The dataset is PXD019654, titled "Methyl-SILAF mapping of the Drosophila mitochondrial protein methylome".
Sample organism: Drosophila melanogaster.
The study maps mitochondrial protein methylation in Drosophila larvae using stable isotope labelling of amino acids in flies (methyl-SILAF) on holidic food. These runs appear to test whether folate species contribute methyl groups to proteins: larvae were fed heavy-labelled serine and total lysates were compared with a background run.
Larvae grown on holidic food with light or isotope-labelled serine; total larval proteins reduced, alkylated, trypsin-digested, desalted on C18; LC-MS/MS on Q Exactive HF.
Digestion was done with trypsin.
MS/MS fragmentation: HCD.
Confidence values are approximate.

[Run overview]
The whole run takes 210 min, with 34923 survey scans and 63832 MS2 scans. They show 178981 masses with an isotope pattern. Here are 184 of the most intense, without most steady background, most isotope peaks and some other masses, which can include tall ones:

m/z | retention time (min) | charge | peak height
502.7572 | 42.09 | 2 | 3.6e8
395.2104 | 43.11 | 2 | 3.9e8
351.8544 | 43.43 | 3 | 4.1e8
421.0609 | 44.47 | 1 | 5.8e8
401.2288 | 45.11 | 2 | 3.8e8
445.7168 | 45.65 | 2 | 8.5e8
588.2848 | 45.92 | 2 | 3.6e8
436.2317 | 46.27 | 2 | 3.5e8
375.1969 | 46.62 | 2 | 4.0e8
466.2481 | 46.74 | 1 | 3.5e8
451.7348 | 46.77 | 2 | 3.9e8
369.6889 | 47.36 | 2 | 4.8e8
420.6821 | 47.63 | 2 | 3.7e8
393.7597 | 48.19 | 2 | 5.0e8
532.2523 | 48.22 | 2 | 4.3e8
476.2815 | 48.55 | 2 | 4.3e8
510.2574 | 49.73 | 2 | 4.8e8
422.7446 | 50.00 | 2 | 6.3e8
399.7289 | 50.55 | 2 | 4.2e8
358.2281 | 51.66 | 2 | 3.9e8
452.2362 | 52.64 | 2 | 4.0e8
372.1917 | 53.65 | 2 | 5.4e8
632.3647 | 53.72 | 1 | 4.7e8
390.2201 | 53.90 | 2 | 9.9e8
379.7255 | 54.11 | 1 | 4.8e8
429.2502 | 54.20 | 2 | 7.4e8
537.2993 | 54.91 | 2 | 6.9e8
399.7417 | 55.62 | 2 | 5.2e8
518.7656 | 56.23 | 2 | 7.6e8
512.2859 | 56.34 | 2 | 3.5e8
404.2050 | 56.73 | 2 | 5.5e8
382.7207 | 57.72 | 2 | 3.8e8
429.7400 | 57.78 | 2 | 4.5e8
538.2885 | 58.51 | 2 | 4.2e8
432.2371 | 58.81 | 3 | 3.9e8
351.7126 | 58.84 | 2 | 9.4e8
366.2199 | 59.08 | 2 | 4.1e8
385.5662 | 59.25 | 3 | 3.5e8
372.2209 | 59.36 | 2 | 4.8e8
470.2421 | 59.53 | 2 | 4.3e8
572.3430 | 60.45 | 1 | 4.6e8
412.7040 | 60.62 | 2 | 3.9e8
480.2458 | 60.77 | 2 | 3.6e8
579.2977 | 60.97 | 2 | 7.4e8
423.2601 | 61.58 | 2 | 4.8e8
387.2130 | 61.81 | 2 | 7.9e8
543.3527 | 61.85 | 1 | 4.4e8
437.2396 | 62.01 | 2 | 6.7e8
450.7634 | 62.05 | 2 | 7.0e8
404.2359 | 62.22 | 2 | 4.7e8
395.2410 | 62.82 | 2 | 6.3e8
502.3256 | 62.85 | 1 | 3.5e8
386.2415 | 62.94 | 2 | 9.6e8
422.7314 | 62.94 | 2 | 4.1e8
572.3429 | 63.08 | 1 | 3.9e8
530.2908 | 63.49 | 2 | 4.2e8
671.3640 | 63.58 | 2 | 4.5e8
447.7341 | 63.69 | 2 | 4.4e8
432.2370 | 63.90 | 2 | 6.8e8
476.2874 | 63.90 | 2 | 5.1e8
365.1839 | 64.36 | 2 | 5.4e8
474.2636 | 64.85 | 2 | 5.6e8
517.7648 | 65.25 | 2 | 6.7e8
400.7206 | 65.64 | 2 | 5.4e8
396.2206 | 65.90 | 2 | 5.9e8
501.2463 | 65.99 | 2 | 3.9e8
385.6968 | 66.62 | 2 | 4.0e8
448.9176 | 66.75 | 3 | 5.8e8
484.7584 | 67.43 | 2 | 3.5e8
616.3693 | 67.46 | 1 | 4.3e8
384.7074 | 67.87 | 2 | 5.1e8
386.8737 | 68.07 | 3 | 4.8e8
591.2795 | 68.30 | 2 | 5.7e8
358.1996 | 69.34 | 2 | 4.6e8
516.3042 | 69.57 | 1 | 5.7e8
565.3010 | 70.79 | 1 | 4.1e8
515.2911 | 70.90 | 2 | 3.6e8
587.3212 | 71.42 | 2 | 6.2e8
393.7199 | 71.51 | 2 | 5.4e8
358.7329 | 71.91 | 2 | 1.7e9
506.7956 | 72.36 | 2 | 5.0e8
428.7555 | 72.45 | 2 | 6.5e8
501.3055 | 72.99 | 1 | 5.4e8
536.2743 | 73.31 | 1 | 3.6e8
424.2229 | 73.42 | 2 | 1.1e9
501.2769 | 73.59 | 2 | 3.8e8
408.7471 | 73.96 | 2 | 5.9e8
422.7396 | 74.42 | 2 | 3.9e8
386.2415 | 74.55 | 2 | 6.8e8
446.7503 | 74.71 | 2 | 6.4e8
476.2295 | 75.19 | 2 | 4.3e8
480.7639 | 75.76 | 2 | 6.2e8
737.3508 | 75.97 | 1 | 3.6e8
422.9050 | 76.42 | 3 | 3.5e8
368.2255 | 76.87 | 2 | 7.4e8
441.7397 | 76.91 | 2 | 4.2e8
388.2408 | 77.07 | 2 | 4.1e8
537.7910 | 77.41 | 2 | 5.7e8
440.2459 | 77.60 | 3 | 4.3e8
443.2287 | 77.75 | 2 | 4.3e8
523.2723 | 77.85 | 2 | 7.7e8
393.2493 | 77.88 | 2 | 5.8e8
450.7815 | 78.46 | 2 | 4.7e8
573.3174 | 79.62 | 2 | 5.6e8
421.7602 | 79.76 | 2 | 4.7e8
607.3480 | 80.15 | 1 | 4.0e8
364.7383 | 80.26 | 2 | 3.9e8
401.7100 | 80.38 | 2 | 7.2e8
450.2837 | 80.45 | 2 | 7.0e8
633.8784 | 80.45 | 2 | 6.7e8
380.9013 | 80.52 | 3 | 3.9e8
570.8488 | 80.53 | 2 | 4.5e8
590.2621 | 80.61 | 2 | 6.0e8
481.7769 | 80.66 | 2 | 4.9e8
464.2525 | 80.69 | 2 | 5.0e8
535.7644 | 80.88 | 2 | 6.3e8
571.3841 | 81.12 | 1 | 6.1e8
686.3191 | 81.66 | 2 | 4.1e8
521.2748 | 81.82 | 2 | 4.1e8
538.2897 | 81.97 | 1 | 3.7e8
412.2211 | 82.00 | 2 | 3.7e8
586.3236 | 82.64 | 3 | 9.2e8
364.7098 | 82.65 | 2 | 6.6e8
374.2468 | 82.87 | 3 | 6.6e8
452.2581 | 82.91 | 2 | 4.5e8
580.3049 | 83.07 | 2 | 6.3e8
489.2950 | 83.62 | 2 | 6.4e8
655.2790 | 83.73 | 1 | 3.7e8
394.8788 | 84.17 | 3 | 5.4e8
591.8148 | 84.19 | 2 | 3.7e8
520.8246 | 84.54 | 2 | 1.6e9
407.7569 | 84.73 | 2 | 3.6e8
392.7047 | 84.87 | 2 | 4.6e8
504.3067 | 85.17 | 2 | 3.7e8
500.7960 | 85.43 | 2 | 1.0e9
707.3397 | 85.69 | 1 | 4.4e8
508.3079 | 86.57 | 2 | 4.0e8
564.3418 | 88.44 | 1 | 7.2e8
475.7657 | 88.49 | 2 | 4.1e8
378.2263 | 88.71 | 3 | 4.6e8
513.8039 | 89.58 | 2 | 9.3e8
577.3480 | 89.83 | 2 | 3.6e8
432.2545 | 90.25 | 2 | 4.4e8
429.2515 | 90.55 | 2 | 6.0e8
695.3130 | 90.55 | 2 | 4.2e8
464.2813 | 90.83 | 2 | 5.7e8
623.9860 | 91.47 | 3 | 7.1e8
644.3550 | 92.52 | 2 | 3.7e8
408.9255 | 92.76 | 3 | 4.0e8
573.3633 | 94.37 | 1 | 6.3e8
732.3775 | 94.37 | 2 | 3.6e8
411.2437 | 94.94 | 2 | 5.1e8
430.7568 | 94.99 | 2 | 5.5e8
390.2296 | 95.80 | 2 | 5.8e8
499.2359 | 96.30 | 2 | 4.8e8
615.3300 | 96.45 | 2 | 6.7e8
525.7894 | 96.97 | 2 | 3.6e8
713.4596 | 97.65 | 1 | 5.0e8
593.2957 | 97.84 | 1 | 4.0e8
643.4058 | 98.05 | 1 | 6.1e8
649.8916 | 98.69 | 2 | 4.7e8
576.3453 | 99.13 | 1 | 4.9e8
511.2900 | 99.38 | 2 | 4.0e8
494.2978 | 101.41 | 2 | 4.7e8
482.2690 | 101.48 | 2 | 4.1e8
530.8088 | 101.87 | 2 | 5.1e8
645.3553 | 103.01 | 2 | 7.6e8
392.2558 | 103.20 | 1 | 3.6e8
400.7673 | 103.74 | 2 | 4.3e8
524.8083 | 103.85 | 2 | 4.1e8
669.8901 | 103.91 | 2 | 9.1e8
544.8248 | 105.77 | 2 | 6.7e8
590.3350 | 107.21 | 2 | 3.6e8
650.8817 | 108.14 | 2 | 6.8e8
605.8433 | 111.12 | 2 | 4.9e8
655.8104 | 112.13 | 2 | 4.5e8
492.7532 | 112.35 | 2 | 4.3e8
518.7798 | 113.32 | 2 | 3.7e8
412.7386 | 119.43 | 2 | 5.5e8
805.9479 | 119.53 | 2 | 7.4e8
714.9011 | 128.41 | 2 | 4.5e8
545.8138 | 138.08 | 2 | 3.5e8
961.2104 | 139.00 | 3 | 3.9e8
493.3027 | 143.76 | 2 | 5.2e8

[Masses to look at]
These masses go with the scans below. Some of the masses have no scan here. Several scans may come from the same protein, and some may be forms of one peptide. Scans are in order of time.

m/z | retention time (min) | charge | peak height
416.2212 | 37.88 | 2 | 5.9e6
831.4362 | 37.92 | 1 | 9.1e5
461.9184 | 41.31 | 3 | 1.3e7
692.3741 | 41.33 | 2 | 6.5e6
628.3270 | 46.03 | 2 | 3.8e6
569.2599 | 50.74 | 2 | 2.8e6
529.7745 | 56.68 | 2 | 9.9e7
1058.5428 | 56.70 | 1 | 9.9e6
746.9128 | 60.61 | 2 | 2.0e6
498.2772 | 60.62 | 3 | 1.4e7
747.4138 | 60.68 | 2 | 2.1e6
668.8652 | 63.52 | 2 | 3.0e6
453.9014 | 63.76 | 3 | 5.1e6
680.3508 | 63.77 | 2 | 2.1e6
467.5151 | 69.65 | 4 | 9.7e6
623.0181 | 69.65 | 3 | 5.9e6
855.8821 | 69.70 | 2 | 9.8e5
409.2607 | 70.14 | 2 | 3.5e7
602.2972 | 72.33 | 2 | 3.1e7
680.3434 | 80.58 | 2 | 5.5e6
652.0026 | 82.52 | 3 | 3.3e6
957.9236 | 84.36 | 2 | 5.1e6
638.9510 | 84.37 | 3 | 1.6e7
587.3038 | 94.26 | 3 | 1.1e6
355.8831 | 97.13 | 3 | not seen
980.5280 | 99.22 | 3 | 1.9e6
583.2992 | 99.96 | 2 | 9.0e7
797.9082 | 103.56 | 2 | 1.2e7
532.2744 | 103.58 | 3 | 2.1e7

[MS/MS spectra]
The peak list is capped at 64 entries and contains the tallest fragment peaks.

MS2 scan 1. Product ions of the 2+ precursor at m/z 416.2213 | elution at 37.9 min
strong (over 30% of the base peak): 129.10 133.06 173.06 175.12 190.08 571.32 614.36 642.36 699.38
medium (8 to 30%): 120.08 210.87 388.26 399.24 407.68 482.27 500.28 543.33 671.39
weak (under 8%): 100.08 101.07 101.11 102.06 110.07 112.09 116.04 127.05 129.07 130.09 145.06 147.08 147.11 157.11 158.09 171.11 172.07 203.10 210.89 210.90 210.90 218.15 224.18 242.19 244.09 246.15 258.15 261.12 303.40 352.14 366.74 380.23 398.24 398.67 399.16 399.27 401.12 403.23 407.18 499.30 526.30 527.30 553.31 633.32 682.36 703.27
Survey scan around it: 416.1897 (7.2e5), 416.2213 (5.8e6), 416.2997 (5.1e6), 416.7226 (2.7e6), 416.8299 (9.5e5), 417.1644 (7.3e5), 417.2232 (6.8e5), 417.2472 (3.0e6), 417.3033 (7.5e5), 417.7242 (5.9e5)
Peak labels: 133.06 y1 +N, 190.08 y2 +G, 261.12 y3 +A, 399.24 b3 +RLE, 500.28 b4 +T, 571.32 b5 +A, 642.36 b6 +A, 699.38 b7 +G, 116.04 y1-NH3, 172.07 y2-H2O, 173.06 y2-NH3, 244.09 y3-NH3, 482.27 b4-H2O, 553.31 b5-H2O, 682.36 b7-NH3, 543.33 a5, 614.36 a6, 671.39 a7, 101.07 int. AG-CO, 129.07 int. AG, 102.06 immonium E, 112.09 immonium R-NH3
Call: RLETAAGN 99%
Protein: Pyruvate dehydrogenase E1 component subunit alpha (Pdha1, Q7KVX1)

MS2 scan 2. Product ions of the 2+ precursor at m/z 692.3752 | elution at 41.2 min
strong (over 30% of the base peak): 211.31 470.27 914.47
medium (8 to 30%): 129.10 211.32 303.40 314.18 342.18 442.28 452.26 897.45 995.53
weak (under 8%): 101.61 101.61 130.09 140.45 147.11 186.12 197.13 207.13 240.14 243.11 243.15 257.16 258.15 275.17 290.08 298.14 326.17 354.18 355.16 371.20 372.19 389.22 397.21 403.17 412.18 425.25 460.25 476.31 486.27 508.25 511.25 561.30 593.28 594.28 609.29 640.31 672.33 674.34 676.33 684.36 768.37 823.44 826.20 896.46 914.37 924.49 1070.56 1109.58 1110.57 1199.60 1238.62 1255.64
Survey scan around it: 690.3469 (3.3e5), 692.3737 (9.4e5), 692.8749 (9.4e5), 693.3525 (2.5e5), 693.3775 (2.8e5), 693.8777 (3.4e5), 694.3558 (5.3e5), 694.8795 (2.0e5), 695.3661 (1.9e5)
Peak labels: 147.11 y1 +K, 275.17 y2 +Q, 389.22 y3 +N, 460.25 y4 +A, 561.30 y5 +T, 914.47 y9, 1070.56 y11 +GV, 1255.64 y14 +GGA, 186.12 b2 +KG, 243.15 b3 +G, 314.18 b4 +A, 371.20 b5 +G, 470.27 b6 +V, 823.44 b10, 924.49 b11 +T, 995.53 b12 +A, 1109.58 b13 +N, 129.10 y1-H2O, 130.09 y1-NH3, 257.16 y2-H2O, 258.15 y2-NH3, 372.19 y3-NH3, 672.33 y6-NH3, 896.46 y9-H2O, 897.45 y9-NH3, 1238.62 y14-NH3, 354.18 b5-NH3, 452.26 b6-H2O, 442.28 a6, 197.13 int. VP, 243.11 int. NQ
Call: KGGAGVPGAQTANQK 99%
Protein: GM12693p (Dmel\CG44242, B7YZH7)

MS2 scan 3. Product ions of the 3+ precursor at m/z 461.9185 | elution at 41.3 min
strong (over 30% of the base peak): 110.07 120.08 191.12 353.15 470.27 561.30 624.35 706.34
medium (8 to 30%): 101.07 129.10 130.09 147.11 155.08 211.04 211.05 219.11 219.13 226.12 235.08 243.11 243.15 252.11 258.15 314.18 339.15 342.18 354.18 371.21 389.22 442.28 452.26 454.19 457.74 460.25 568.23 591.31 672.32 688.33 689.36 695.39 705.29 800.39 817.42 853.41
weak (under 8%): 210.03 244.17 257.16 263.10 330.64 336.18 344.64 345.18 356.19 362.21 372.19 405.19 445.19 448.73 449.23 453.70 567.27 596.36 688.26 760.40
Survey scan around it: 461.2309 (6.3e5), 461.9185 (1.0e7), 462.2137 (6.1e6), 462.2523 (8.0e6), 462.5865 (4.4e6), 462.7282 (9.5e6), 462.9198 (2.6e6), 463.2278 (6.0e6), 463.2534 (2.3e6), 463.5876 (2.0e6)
The same neutral mass as scan 2, at another charge and at about the same time. Recurring here: that scan's b3, b4, b5, b6, y1, y3, y4 and y5.
Peak labels: 147.11 y1 +K, 389.22 y3 +NQ, 460.25 y4 +A, 561.30 y5 +T, 689.36 y6 +Q, 760.40 y7 +A, 817.42 y8 +G, 457.74 y9++ +P, 243.15 b3 +KGG, 314.18 b4 +A, 371.21 b5 +G, 470.27 b6 +V, 624.35 b8 +PG, 695.39 b9 +A, 129.10 y1-H2O, 130.09 y1-NH3, 257.16 y2-H2O, 258.15 y2-NH3, 372.19 y3-NH3, 336.18 y6-H2O++, 800.39 y8-NH3, 448.73 y9-H2O++, 449.23 y9-NH3++, 226.12 b3-NH3, 354.18 b5-NH3, 452.26 b6-H2O, 442.28 a6, 243.11 int. GGAG, 101.07 immonium Q
Call: KGGAGVPGAQTANQK 99%
Protein: GM12693p (Dmel\CG44242, B7YZH7)

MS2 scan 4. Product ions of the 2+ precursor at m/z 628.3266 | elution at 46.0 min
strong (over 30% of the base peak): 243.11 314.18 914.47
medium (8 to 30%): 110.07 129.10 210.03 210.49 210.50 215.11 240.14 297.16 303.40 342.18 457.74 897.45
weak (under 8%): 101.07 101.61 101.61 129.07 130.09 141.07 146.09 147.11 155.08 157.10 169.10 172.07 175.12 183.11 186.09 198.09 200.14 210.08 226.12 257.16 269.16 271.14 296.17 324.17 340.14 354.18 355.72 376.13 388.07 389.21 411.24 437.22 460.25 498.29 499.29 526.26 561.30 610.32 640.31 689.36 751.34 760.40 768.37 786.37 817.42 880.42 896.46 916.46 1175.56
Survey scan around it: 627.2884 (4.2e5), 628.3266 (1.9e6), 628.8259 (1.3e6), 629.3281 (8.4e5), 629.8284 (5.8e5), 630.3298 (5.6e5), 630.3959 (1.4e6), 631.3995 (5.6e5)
Compared with scan 3, this peptide measures about 128.10 Da lighter. Shared peaks include that scan's y1, y3, y4, y5, y6, y7, y8 and y9++. Moved by the same mass: that scan's b4 to 186.09 (b3 here), b5 to 243.11 (b4 here), b6 to 342.18 (b5 here).
Peak labels: 147.11 y1 +K, 389.21 y3 +NQ, 460.25 y4 +A, 561.30 y5 +T, 689.36 y6 +Q, 760.40 y7 +A, 817.42 y8 +G, 914.47 y9 +P, 457.74 y9++, 186.09 b3 +GGA, 243.11 b4 +G, 342.18 b5 +V, 129.10 y1-H2O, 130.09 y1-NH3, 257.16 y2-H2O, 896.46 y9-H2O, 897.45 y9-NH3, 324.17 b5-H2O, 215.11 a4, 314.18 a5, 129.07 int. GA, 155.08 int. PG, 157.10 int. GV, 226.12 int. PGA, 354.18 int. PGAQ, 526.26 int. PGAQTA, 101.07 immonium Q
Call: GGAGVPGAQTANQK 99%
Protein: GM12693p (Dmel\CG44242, B7YZH7)

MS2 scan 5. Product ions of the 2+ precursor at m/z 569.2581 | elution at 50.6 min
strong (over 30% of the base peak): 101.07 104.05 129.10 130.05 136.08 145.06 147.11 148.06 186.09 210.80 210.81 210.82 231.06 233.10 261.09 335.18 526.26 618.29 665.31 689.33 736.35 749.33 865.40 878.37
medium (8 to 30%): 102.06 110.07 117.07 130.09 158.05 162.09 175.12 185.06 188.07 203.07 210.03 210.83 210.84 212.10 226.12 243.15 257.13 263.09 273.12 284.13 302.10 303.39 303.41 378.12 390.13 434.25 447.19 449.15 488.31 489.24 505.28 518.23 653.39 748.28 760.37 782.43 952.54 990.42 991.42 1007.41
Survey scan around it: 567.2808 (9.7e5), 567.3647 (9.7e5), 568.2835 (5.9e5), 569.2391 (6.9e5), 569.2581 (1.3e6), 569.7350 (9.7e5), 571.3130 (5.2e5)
Peak labels: 147.11 y1 +K, 335.18 y3 +GM, 434.25 y4 +V, 505.28 y5 +A, 665.31 y6 +C[Carbamidomethyl], 736.35 y7 +A, 865.40 y8 +E, 145.06 b2 +SG, 273.12 b3 +Q, 129.10 y1-H2O, 130.09 y1-NH3, 117.07 a2, 101.07 immonium Q, 102.06 immonium E, 104.05 immonium M
Call: SGQEAC[Carbamidomethyl]AVGMK 99%
Protein: Pyruvate dehydrogenase E1 component subunit alpha (Pdha1, Q7KVX1)

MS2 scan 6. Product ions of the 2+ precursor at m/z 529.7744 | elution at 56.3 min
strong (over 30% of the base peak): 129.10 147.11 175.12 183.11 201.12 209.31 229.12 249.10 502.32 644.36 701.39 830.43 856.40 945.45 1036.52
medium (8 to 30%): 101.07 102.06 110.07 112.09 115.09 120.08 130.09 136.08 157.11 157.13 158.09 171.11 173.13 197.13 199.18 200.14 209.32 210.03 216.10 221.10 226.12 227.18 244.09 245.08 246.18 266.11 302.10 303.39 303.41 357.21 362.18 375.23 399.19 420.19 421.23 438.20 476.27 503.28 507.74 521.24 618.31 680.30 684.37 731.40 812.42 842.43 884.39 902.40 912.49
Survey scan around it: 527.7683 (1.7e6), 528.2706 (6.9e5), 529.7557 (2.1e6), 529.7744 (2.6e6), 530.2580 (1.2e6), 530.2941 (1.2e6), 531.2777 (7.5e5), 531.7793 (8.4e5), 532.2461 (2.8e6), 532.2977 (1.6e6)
Peak labels: 147.11 y1 +K, 246.18 y2 +V, 375.23 y3 +E, 476.27 y4 +T, 644.36 y6 +PA, 701.39 y7 +G, 830.43 y8 +E, 945.45 y9 +D, 229.12 b2 +LD, 129.10 y1-H2O, 130.09 y1-NH3, 357.21 y3-H2O, 812.42 y8-H2O, 201.12 a2, 226.12 int. GPA, 245.08 int. DE, 302.10 int. DEG, 399.19 int. PATE, 102.06 immonium E
Call: LDEGPATEVK 99%
Protein: Pyruvate dehydrogenase E1 component subunit alpha (Pdha1, Q7KVX1)

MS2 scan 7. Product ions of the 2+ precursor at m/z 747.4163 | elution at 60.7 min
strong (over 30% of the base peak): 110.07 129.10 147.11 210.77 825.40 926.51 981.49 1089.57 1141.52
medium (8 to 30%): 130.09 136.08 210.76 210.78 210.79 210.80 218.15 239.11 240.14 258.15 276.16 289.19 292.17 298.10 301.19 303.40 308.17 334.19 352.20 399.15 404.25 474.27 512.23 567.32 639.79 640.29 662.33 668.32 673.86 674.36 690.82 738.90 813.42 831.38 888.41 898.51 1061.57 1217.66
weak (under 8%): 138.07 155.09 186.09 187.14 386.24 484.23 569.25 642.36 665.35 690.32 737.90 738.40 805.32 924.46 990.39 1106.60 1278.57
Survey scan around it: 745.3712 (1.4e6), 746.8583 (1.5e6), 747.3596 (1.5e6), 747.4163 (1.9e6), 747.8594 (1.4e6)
Peak labels: 147.11 y1 +K, 276.16 y2 +E, 404.25 y3 +K, 567.32 y4 +Y, 642.36 b6, 813.42 b8 +GN, 926.51 b9 +L, 1089.57 b10 +Y, 1217.66 b11 +K, 673.86 b12++ +E, 129.10 y1-H2O, 130.09 y1-NH3, 258.15 y2-H2O, 386.24 y3-H2O, 665.35 b12-NH3++, 898.51 a9, 1061.57 a10, 737.90 precursor-H2O++, 738.40 precursor-NH3++, 136.08 immonium Y, 674.36 b12++ isotope, 738.90 precursor-NH3++ isotope
Call: RLETAAGNLYKEK at M+1 99%
Protein: Pyruvate dehydrogenase E1 component subunit alpha (Pdha1, Q7KVX1)

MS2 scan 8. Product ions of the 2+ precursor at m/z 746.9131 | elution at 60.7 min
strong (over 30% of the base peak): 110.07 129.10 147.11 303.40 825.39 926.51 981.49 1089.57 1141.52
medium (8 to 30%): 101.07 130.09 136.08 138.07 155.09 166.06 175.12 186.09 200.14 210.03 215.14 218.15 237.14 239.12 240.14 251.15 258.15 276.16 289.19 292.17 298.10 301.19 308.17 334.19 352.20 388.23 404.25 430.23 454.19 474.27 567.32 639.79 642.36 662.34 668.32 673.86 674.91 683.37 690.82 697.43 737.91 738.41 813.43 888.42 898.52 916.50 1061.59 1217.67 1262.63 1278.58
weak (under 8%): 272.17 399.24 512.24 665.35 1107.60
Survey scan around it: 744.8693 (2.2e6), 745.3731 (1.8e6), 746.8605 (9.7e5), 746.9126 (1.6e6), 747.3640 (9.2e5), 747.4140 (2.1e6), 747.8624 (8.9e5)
Peak labels: 147.11 y1 +K, 276.16 y2 +E, 404.25 y3 +K, 567.32 y4 +Y, 399.24 b3 +RLE, 642.36 b6 +TAA, 813.43 b8 +GN, 926.51 b9 +L, 1089.57 b10 +Y, 1217.67 b11 +K, 673.86 b12++ +E, 129.10 y1-H2O, 130.09 y1-NH3, 258.15 y2-H2O, 665.35 b12-NH3++, 898.52 a9, 737.91 precursor-H2O++, 738.41 precursor-NH3++, 136.08 immonium Y
Call: RLETAAGNLYKEK 99%
Protein: Pyruvate dehydrogenase E1 component subunit alpha (Pdha1, Q7KVX1)
Another precursor seems to contribute: ITHC[Carbamidomethyl]GVYGMGQAAK [z=2] - 215.14 b2, 218.15 y2, 289.19 y3, 352.20 b3, 474.27 y5, 512.24 b4, 662.34 y7, 668.32 b6, 981.49 y10, 1141.52 y11, 1278.58 y12

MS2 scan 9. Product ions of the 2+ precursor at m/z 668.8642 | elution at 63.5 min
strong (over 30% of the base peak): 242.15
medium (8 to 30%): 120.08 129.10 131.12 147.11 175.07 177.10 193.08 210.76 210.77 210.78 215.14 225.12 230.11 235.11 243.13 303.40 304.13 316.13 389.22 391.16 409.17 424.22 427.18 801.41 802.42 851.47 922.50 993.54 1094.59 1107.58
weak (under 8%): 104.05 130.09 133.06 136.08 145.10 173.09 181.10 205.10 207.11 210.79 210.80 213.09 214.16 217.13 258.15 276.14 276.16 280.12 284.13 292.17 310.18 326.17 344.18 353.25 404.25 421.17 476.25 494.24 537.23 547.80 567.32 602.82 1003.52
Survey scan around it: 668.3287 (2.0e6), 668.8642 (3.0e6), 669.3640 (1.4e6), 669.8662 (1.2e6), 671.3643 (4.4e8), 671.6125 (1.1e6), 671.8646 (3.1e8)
Against scan 8, this peptide measures about 156.10 Da lighter. Recurring here: that scan's y1, y2, y3 and y4. Shifted by that mass: that scan's b3 to 243.13 (b2 here).
Peak labels: 147.11 y1 +K, 276.16 y2 +E, 404.25 y3 +K, 567.32 y4 +Y, 851.47 y7 +GNL, 922.50 y8 +A, 993.54 y9 +A, 1094.59 y10 +T, 547.80 y10++, 243.13 b2 +LE, 344.18 b3 +T, 129.10 y1-H2O, 130.09 y1-NH3, 258.15 y2-H2O, 225.12 b2-H2O, 326.17 b3-H2O, 215.14 a2, 136.08 immonium Y
Call: LETAAGNLYKEK 99%
Protein: Pyruvate dehydrogenase E1 component subunit alpha (Pdha1, Q7KVX1)

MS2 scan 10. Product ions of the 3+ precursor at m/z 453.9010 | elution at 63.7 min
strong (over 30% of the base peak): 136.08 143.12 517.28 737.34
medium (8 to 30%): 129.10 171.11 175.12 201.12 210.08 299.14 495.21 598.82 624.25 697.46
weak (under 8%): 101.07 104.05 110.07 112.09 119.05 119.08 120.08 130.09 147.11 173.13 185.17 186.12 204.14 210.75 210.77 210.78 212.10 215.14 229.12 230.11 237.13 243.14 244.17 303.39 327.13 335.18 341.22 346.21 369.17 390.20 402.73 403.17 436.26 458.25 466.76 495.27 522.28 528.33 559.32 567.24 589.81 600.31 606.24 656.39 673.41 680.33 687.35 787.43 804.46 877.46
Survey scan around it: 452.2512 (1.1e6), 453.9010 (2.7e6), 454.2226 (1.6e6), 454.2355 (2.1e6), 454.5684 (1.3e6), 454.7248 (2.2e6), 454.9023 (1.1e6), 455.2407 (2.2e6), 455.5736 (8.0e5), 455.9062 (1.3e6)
Peak labels: 175.12 y1 +R, 673.41 y5, 804.46 y6 +M, 402.73 y6++, 466.76 y7++ +Q, 517.28 y8++ +T, 598.82 y9++ +Y, 327.13 b2 +YY, 528.33 y4-NH3, 656.39 y5-NH3, 787.43 y6-NH3, 458.25 y7-NH3++, 589.81 y9-H2O++, 299.14 a2, 212.10 int. TQ-H2O, 215.14 int. TI, 230.11 int. TQ, 101.07 immonium Q, 104.05 immonium M, 112.09 immonium R-NH3, 136.08 immonium Y
Call: YYTQMQTIRR 99%
Protein: Pyruvate dehydrogenase E1 component subunit alpha (Pdha1, Q7KVX1)
Another precursor seems to contribute: AVLEC[Carbamidomethyl]MGK [z=2] - 147.11 y1, 171.11 b2, 204.14 y2, 335.18 y3, 495.21 y4, 624.25 y5, 737.34 y6

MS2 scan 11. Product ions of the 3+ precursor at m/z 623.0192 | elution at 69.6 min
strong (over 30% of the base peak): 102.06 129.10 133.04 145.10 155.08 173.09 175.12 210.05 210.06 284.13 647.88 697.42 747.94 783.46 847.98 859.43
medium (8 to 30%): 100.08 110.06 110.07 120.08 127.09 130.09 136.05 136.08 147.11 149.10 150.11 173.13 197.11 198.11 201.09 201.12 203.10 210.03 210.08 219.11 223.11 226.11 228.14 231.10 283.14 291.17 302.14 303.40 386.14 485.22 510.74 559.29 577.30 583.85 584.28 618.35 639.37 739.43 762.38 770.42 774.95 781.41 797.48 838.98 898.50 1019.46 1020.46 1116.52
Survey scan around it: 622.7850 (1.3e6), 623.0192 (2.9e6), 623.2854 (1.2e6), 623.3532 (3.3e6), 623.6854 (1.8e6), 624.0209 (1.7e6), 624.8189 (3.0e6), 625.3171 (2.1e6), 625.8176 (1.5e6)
Peak labels: 175.12 y1 +R, 797.48 y6, 583.85 y9++ +VNR, 647.88 y10++ +Q, 697.42 y11++ +V, 747.94 y12++ +T, 783.46 y13++ +A, 847.98 y14++ +E, 898.50 y15++ +T, 173.09 b2 +AT, 302.14 b3 +E, 639.37 y10-NH3++, 739.43 y12-NH3++, 774.95 y13-NH3++, 838.98 y14-H2O++, 155.08 b2-H2O, 284.13 b3-H2O, 145.10 a2, 173.13 int. TV-CO, 201.09 int. EA, 201.12 int. TV, 203.10 int. TE-CO, 228.14 int. VQ, 231.10 int. TE, 102.06 immonium E, 110.07 immonium H, 120.08 immonium F
Call: ATEATVQVNRPFKLHR 99%
Protein: Pyruvate dehydrogenase E1 component subunit alpha (Pdha1, Q7KVX1)

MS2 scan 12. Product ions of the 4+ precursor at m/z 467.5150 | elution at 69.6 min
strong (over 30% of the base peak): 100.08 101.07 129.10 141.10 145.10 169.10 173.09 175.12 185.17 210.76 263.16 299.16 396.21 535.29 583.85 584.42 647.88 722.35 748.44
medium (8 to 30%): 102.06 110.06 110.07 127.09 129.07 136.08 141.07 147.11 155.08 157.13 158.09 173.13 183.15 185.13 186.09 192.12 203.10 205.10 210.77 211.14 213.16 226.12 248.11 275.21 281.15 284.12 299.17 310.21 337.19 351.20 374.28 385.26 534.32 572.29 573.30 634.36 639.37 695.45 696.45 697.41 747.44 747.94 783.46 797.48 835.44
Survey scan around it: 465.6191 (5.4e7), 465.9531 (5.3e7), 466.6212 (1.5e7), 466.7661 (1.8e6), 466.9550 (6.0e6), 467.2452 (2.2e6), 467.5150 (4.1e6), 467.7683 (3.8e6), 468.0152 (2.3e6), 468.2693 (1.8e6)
The same neutral mass as scan 11, in a different charge state and at about the same time. Recurring here: scan 11's b2, y1, y6, y9++, y10++, y11++, y12++ and y13++.
Peak labels: 175.12 y1 +R, 797.48 y6, 534.32 y8++ +NR, 583.85 y9++ +V, 647.88 y10++ +Q, 697.41 y11++ +V, 747.94 y12++ +T, 783.46 y13++ +A, 173.09 b2 +AT, 158.09 y1-NH3, 639.37 y10-NH3++, 155.08 b2-H2O, 284.12 b3-H2O, 145.10 a2, 101.07 immonium Q, 102.06 immonium E, 110.07 immonium H, 748.44 y12++ isotope
Call: ATEATVQVNRPFKLHR 99%
Protein: Pyruvate dehydrogenase E1 component subunit alpha (Pdha1, Q7KVX1)

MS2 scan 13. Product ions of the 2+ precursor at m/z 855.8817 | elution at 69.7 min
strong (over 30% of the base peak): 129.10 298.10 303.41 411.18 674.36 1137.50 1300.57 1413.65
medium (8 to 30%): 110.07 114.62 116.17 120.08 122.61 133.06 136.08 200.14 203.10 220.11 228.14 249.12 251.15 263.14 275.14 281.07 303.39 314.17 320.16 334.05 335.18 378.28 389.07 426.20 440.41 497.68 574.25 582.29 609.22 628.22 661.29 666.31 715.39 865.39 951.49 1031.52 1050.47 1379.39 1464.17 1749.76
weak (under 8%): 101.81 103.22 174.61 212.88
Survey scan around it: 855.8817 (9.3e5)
Peak labels: 335.18 y3 +GMK, 865.39 y8, 1050.47 y10 +GQ, 1137.50 y11 +S, 1300.57 y12 +Y, 1413.65 y13 +L, 298.10 b2 +C[Carbamidomethyl]H, 411.18 b3 +L, 574.25 b4 +Y, 129.10 y1-H2O, 228.14 int. AVG, 110.07 immonium H, 136.08 immonium Y
Call: C[Carbamidomethyl]HLYSGQEAC[Carbamidomethyl]AVGMK 90%
Protein: Pyruvate dehydrogenase E1 component subunit alpha (Pdha1, Q7KVX1)

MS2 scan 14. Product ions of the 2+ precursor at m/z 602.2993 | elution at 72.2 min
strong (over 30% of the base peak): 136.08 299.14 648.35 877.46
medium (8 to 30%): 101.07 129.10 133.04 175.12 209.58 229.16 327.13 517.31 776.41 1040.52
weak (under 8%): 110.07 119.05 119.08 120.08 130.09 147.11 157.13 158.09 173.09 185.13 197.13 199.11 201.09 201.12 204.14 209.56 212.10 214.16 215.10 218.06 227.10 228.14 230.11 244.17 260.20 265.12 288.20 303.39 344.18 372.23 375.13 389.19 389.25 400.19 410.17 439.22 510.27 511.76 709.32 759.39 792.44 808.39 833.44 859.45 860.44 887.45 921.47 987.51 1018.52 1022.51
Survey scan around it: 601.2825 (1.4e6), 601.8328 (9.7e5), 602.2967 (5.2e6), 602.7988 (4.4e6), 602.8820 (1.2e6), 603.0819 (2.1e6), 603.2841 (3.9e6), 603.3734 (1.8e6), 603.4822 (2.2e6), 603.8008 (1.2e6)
Against scan 10, this peptide measures about 156.10 Da lighter. Recurring here: scan 10's b2 and y1. Shifted by that mass: scan 10's y5 to 517.31 (y4 here), y6 to 648.35 (y5 here).
Peak labels: 175.12 y1 +R, 288.20 y2 +I, 389.25 y3 +T, 517.31 y4 +Q, 648.35 y5 +M, 776.41 y6 +Q, 877.46 y7 +T, 1040.52 y8 +Y, 327.13 b2 +YY, 158.09 y1-NH3, 372.23 y3-NH3, 759.39 y6-NH3, 859.45 y7-H2O, 860.44 y7-NH3, 1022.51 y8-H2O, 511.76 y8-H2O++, 410.17 b3-H2O, 299.14 a2, 212.10 int. TQ-H2O, 230.11 int. TQ, 265.12 int. YT, 101.07 immonium Q, 136.08 immonium Y
Call: YYTQMQTIR 99%
Protein: Pyruvate dehydrogenase E1 component subunit alpha (Pdha1, Q7KVX1)

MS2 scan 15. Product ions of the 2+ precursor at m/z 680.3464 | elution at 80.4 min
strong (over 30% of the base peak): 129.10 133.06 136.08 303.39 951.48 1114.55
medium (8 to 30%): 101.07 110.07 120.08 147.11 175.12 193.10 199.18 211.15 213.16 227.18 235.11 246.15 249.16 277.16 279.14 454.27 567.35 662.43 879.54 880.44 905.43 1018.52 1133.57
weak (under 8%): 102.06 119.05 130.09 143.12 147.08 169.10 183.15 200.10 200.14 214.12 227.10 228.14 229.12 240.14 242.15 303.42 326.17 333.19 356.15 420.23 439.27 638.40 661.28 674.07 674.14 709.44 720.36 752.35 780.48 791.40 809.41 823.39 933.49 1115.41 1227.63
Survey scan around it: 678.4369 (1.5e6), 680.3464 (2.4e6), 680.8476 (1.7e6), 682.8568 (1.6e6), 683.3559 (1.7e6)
Peak labels: 133.06 y1 +N, 246.15 y2 +I, 454.27 b4, 809.41 b7 +PEE, 880.44 b8 +A, 951.48 b9 +A, 1114.55 b10 +Y, 1227.63 b11 +I, 228.14 y2-H2O, 229.12 y2-NH3, 791.40 b7-H2O, 183.15 int. PI-CO, 211.15 int. PI, 227.10 int. PE, 235.11 int. AY, 249.16 int. YI-CO, 277.16 int. YI, 326.17 int. PID, 356.15 int. PEE, 661.28 int. PEEAAY, 102.06 immonium E, 136.08 immonium Y
Call: KPIDPEEAAYIN 99%
Protein: GM12693p (Dmel\CG44242, B7YZH7)

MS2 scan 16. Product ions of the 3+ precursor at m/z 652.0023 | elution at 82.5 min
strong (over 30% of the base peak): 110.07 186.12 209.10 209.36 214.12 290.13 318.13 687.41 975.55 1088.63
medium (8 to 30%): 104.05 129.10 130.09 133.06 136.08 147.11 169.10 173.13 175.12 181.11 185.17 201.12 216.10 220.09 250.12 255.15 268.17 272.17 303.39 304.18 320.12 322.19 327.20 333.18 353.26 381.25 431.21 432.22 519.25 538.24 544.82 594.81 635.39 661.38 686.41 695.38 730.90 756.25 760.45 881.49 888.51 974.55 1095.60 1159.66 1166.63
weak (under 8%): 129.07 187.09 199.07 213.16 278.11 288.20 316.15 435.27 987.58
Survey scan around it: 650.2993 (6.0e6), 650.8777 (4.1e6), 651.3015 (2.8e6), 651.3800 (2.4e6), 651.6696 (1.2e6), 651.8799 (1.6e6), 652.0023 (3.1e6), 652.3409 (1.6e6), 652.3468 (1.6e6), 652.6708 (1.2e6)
Peak labels: 147.11 y1 +K, 661.38 y5, 760.45 y6 +V, 888.51 y7 +Q, 987.58 y8 +V, 1088.63 y9 +T, 544.82 y9++, 1159.66 y10 +A, 695.38 y12++ +TE, 730.90 y13++ +A, 216.10 b2 +TN, 129.10 y1-H2O, 130.09 y1-NH3, 199.07 b2-NH3, 327.20 int. VQV, 136.08 immonium Y
Call: TNNYATEATVQVNRPFK at M+1 98%
Protein: Pyruvate dehydrogenase E1 component subunit alpha (Pdha1, Q7KVX1)

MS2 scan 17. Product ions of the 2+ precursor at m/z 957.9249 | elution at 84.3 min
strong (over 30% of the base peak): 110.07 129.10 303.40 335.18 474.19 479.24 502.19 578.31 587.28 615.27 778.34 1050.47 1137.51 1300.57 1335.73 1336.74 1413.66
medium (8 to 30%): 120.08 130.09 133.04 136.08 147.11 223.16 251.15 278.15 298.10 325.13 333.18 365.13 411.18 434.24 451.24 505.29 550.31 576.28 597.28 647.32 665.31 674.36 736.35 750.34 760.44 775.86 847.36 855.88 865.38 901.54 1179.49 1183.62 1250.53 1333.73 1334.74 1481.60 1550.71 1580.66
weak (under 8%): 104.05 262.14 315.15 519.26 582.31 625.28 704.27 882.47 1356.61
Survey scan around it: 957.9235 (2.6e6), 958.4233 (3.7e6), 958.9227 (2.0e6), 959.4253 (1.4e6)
Against scan 13, this peptide measures about 204.09 Da heavier. The peaks in common include that scan's y3, y10, y11, y12 and y13. Shifted by that mass: that scan's b2 to 502.19 (b4 here), b3 to 615.27 (b5 here), b4 to 778.34 (b6 here).
Peak labels: 147.11 y1 +K, 278.15 y2 +M, 335.18 y3 +G, 434.24 y4 +V, 505.29 y5 +A, 665.31 y6 +C[Carbamidomethyl], 736.35 y7 +A, 1050.47 y10 +GQE, 1137.51 y11 +S, 1300.57 y12 +Y, 1413.66 y13 +L, 1550.71 y14 +H, 775.86 y14++, 855.88 y15++ +C[Carbamidomethyl], 365.13 b3 +GFC[Carbamidomethyl], 502.19 b4 +H, 615.27 b5 +L, 778.34 b6 +Y, 1179.49 b10, 1250.53 b11 +A, 1481.60 b13 +C[Carbamidomethyl]A, 1580.66 b14 +V, 129.10 y1-H2O, 130.09 y1-NH3, 847.36 b7-H2O, 474.19 a4, 587.28 a5, 750.34 a6, 223.16 int. HL-CO, 251.15 int. HL, 298.10 int. C[Carbamidomethyl]H, 411.18 int. C[Carbamidomethyl]HL, 104.05 immonium M, 110.07 immonium H, 120.08 immonium F, 133.04 immonium C(cam), 136.08 immonium Y
Call: GFC[Carbamidomethyl]HLYSGQEAC[Carbamidomethyl]AVGMK 99%
Protein: Pyruvate dehydrogenase E1 component subunit alpha (Pdha1, Q7KVX1)

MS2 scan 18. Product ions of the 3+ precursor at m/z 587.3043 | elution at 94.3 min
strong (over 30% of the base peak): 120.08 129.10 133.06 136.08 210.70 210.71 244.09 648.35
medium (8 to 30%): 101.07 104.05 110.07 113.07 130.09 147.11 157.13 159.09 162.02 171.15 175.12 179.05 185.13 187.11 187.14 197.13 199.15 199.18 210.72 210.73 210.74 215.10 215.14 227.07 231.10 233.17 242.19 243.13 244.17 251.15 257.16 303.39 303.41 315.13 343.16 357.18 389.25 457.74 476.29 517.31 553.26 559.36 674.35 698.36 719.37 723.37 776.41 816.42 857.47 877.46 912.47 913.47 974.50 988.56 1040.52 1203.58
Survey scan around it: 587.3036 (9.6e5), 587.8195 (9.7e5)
Peak labels: 175.12 y1 +R, 389.25 y3 +TI, 517.31 y4 +Q, 648.35 y5 +M, 776.41 y6 +Q, 877.46 y7 +T, 1040.52 y8 +Y, 1203.58 y9 +Y, 244.09 b2 +DQ, 315.13 b3 +A, 719.37 b6 +LKY, 227.07 b2-NH3, 476.29 int. ALKY, 101.07 immonium Q, 104.05 immonium M, 136.08 immonium Y
Call: DQALKYYTQMQTIR at M+1 99%
Protein: Pyruvate dehydrogenase E1 component subunit alpha (Pdha1, Q7KVX1)

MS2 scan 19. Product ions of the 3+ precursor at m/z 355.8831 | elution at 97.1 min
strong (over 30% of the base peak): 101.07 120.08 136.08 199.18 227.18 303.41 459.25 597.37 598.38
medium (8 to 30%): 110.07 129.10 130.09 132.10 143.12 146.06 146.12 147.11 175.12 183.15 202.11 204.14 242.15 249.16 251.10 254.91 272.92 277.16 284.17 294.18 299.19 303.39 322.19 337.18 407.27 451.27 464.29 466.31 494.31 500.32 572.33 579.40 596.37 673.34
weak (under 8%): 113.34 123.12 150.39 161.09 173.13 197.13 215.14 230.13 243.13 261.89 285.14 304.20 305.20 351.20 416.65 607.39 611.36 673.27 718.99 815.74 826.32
Peak labels: 175.12 y1 +R, 322.19 y2 +F, 459.25 y3 +H, 230.13 y3++, 572.33 y4 +I, 284.17 b2 +[Formyl]-RV, 494.31 b4 +PL, 607.39 b5 +I, 466.31 a4, 579.40 a5, 110.07 immonium H, 120.08 immonium F
Call: [Formyl]-RVPLIHFR 30%
Protein: GM12693p (Dmel\CG44242, B7YZH7), if the peptide is right

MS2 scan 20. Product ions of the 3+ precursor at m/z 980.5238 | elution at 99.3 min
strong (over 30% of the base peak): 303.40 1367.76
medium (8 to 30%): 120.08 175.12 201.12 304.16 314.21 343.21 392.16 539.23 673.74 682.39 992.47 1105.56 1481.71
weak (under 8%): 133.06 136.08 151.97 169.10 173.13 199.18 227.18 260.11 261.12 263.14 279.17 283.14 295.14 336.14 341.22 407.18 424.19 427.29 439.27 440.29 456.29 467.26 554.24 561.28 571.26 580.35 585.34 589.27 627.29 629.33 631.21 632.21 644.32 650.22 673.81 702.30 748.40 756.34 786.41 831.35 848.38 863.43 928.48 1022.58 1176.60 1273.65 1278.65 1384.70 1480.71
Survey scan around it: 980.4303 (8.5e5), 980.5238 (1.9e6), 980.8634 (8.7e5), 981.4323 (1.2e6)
Peak labels: 175.12 y1 +R, 343.21 y3 +PA, 456.29 y4 +L, 585.34 y5 +E, 748.40 y6 +Y, 863.43 y7 +D, 992.47 y8 +E, 1105.56 y9 +I, 1176.60 y10 +A, 1273.65 y11 +P, 786.41 y15++, 439.27 y4-NH3, 169.10 b2-NH3, 304.16 b8-NH3++, 283.14 int. AGGP, 136.08 immonium Y
Call: KGGAGVPGAQTANQKLAGGPAIEDYELPAR at M+3 85%
Protein: GM12693p (Dmel\CG44242, B7YZH7)

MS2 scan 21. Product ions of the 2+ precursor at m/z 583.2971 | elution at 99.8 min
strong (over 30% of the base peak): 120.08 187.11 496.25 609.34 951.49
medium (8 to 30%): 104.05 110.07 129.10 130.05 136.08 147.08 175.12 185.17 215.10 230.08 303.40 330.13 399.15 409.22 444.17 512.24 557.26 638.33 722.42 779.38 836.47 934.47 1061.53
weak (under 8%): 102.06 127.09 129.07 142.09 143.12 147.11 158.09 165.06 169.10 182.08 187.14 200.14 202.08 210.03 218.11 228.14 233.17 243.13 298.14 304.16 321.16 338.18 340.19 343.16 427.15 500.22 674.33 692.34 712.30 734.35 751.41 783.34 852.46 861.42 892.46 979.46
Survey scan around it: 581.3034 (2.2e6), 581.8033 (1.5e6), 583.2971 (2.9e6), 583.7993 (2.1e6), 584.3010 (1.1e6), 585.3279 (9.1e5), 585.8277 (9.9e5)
Peak labels: 175.12 y1 +R, 338.18 y2 +Y, 409.22 y3 +A, 496.25 y4 +S, 609.34 y5 +I, 722.42 y6 +I, 836.47 y7 +N, 951.49 y8 +D, 215.10 b2 +DV, 330.13 b3 +D, 444.17 b4 +N, 557.26 b5 +I, 158.09 y1-NH3, 321.16 y2-NH3, 934.47 y8-NH3, 427.15 b4-NH3, 187.11 a2, 200.14 int. NI-CO, 202.08 int. DN-CO, 228.14 int. NI, 230.08 int. DN, 343.16 int. DNI, 136.08 immonium Y
Call: DVDNIISAYR 99%
Protein: Pyruvate dehydrogenase E1 component subunit alpha (Pdha1, Q7KVX1)

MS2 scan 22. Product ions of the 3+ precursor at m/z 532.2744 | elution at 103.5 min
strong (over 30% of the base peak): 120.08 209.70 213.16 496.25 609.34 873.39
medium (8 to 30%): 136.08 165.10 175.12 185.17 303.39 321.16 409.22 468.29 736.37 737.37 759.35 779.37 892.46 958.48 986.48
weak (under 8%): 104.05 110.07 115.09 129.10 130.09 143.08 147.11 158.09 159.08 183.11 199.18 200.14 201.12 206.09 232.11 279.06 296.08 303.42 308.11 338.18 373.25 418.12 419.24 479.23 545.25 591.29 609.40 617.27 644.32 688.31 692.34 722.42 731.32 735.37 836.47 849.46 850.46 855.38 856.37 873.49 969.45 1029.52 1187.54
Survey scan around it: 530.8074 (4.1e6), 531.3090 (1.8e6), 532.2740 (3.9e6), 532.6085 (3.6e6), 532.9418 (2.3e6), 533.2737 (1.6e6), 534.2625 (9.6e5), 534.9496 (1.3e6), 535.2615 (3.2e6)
Compared with scan 21, this peptide measures about 429.22 Da heavier. Shared peaks include scan 21's y1, y2, y3, y4, y5, y6 and y7. Moved by the same mass: scan 21's b2 to 644.32 (b6 here), b3 to 759.35 (b7 here), b4 to 873.39 (b8 here), b5 to 986.48 (b9 here).
Peak labels: 175.12 y1 +R, 338.18 y2 +Y, 409.22 y3 +A, 496.25 y4 +S, 609.34 y5 +I, 722.42 y6 +I, 836.47 y7 +N, 143.08 b2 +AA, 545.25 b5 +MRD, 644.32 b6 +V, 759.35 b7 +D, 873.39 b8 +N, 986.48 b9 +I, 158.09 y1-NH3, 321.16 y2-NH3, 479.23 y4-NH3, 855.38 b8-H2O, 856.37 b8-NH3, 969.45 b9-NH3, 115.09 a2, 958.48 a9, 159.08 int. SA, 183.11 int. IS-H2O, 201.12 int. IS, 104.05 immonium M, 136.08 immonium Y
Call: AAMRDVDNIISAYR 99%
Protein: Pyruvate dehydrogenase E1 component subunit alpha (Pdha1, Q7KVX1)

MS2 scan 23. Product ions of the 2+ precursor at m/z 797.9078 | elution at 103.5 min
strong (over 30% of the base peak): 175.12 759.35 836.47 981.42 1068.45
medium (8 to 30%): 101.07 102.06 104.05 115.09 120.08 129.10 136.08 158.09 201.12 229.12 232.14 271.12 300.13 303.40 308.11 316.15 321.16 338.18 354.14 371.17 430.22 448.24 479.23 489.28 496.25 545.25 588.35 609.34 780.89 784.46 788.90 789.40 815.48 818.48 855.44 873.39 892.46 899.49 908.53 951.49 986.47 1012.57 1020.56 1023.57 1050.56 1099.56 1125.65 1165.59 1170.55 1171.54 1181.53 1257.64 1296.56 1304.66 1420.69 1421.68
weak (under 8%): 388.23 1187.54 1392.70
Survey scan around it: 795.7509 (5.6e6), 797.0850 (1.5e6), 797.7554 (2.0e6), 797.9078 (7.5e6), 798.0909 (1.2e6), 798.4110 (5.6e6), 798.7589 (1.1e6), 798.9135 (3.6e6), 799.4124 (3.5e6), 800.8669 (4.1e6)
Same neutral mass as scan 22, in a different charge state and at about the same time. Recurring here: that scan's b7, b8, b9, y1, y2, y4, y5 and y7.
Peak labels: 175.12 y1 +R, 338.18 y2 +Y, 496.25 y4 +SA, 609.34 y5 +I, 836.47 y7 +NI, 951.49 y8 +D, 1050.56 y9 +V, 1165.59 y10 +D, 430.22 b4, 545.25 b5 +D, 759.35 b7 +VD, 873.39 b8 +N, 986.47 b9 +I, 1099.56 b10 +I, 1257.64 b12 +SA, 1420.69 b13 +Y, 158.09 y1-NH3, 321.16 y2-NH3, 479.23 y4-NH3, 1304.66 y11-NH3, 371.17 b7-H2O++, 115.09 a2, 1392.70 a13, 788.90 precursor-H2O++, 789.40 precursor-NH3++, 201.12 int. IS, 104.05 immonium M, 136.08 immonium Y
Call: AAMRDVDNIISAYR 99%
Protein: Pyruvate dehydrogenase E1 component subunit alpha (Pdha1, Q7KVX1)

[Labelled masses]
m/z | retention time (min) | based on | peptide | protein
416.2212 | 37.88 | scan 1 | RLETAAGN | Pdha1
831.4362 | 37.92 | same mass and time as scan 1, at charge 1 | RLETAAGN | Pdha1
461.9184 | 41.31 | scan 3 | KGGAGVPGAQTANQK | GM12693p (B7YZH7)
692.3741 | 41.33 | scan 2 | KGGAGVPGAQTANQK | GM12693p (B7YZH7)
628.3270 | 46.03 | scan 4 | GGAGVPGAQTANQK | GM12693p (B7YZH7)
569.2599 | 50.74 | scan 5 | SGQEAC[Carbamidomethyl]AVGMK | Pdha1
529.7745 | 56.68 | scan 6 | LDEGPATEVK | Pdha1
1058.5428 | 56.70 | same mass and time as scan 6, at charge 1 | LDEGPATEVK | Pdha1
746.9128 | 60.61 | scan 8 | RLETAAGNLYKEK | Pdha1
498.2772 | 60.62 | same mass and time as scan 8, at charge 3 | RLETAAGNLYKEK | Pdha1
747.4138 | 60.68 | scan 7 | RLETAAGNLYKEK at M+1 | Pdha1
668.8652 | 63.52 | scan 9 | LETAAGNLYKEK | Pdha1
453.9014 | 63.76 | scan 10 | YYTQMQTIRR | Pdha1
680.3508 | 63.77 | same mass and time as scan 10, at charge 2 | YYTQMQTIRR | Pdha1
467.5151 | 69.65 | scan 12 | ATEATVQVNRPFKLHR | Pdha1
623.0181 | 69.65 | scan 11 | ATEATVQVNRPFKLHR | Pdha1
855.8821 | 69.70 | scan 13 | C[Carbamidomethyl]HLYSGQEAC[Carbamidomethyl]AVGMK | Pdha1
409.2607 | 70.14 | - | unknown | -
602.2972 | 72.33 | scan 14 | YYTQMQTIR | Pdha1
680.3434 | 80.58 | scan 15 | KPIDPEEAAYIN | GM12693p (B7YZH7)
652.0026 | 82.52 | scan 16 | TNNYATEATVQVNRPFK at M+1 | Pdha1
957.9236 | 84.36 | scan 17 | GFC[Carbamidomethyl]HLYSGQEAC[Carbamidomethyl]AVGMK | Pdha1
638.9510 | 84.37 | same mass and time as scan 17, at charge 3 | GFC[Carbamidomethyl]HLYSGQEAC[Carbamidomethyl]AVGMK | Pdha1
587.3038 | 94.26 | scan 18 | DQALKYYTQMQTIR at M+1 | Pdha1
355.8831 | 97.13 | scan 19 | [Formyl]-RVPLIHFR (only a guess) | GM12693p (B7YZH7), if the peptide is right
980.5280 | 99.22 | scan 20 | KGGAGVPGAQTANQKLAGGPAIEDYELPAR at M+3 | GM12693p (B7YZH7)
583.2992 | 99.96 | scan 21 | DVDNIISAYR | Pdha1
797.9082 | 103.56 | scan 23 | AAMRDVDNIISAYR | Pdha1
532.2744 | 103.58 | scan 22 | AAMRDVDNIISAYR | Pdha1

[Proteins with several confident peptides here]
- Scans 1, 5, 6, 7, 8, 9, 10, 11, 12, 13, 14, 16, 17, 18, 21, 22 and 23: 14 peptides of Pyruvate dehydrogenase E1 component subunit alpha (Pdha1, Q7KVX1). These scans cover residues 74-103, 107-133 and 137-167 of its 443 residues.
- Scans 2, 3, 4, 15 and 20: 4 peptides of GM12693p (Dmel\CG44242, B7YZH7). These scans cover residues 20-49 and 53-64 of its 70 residues. Scan 19 may belong here too.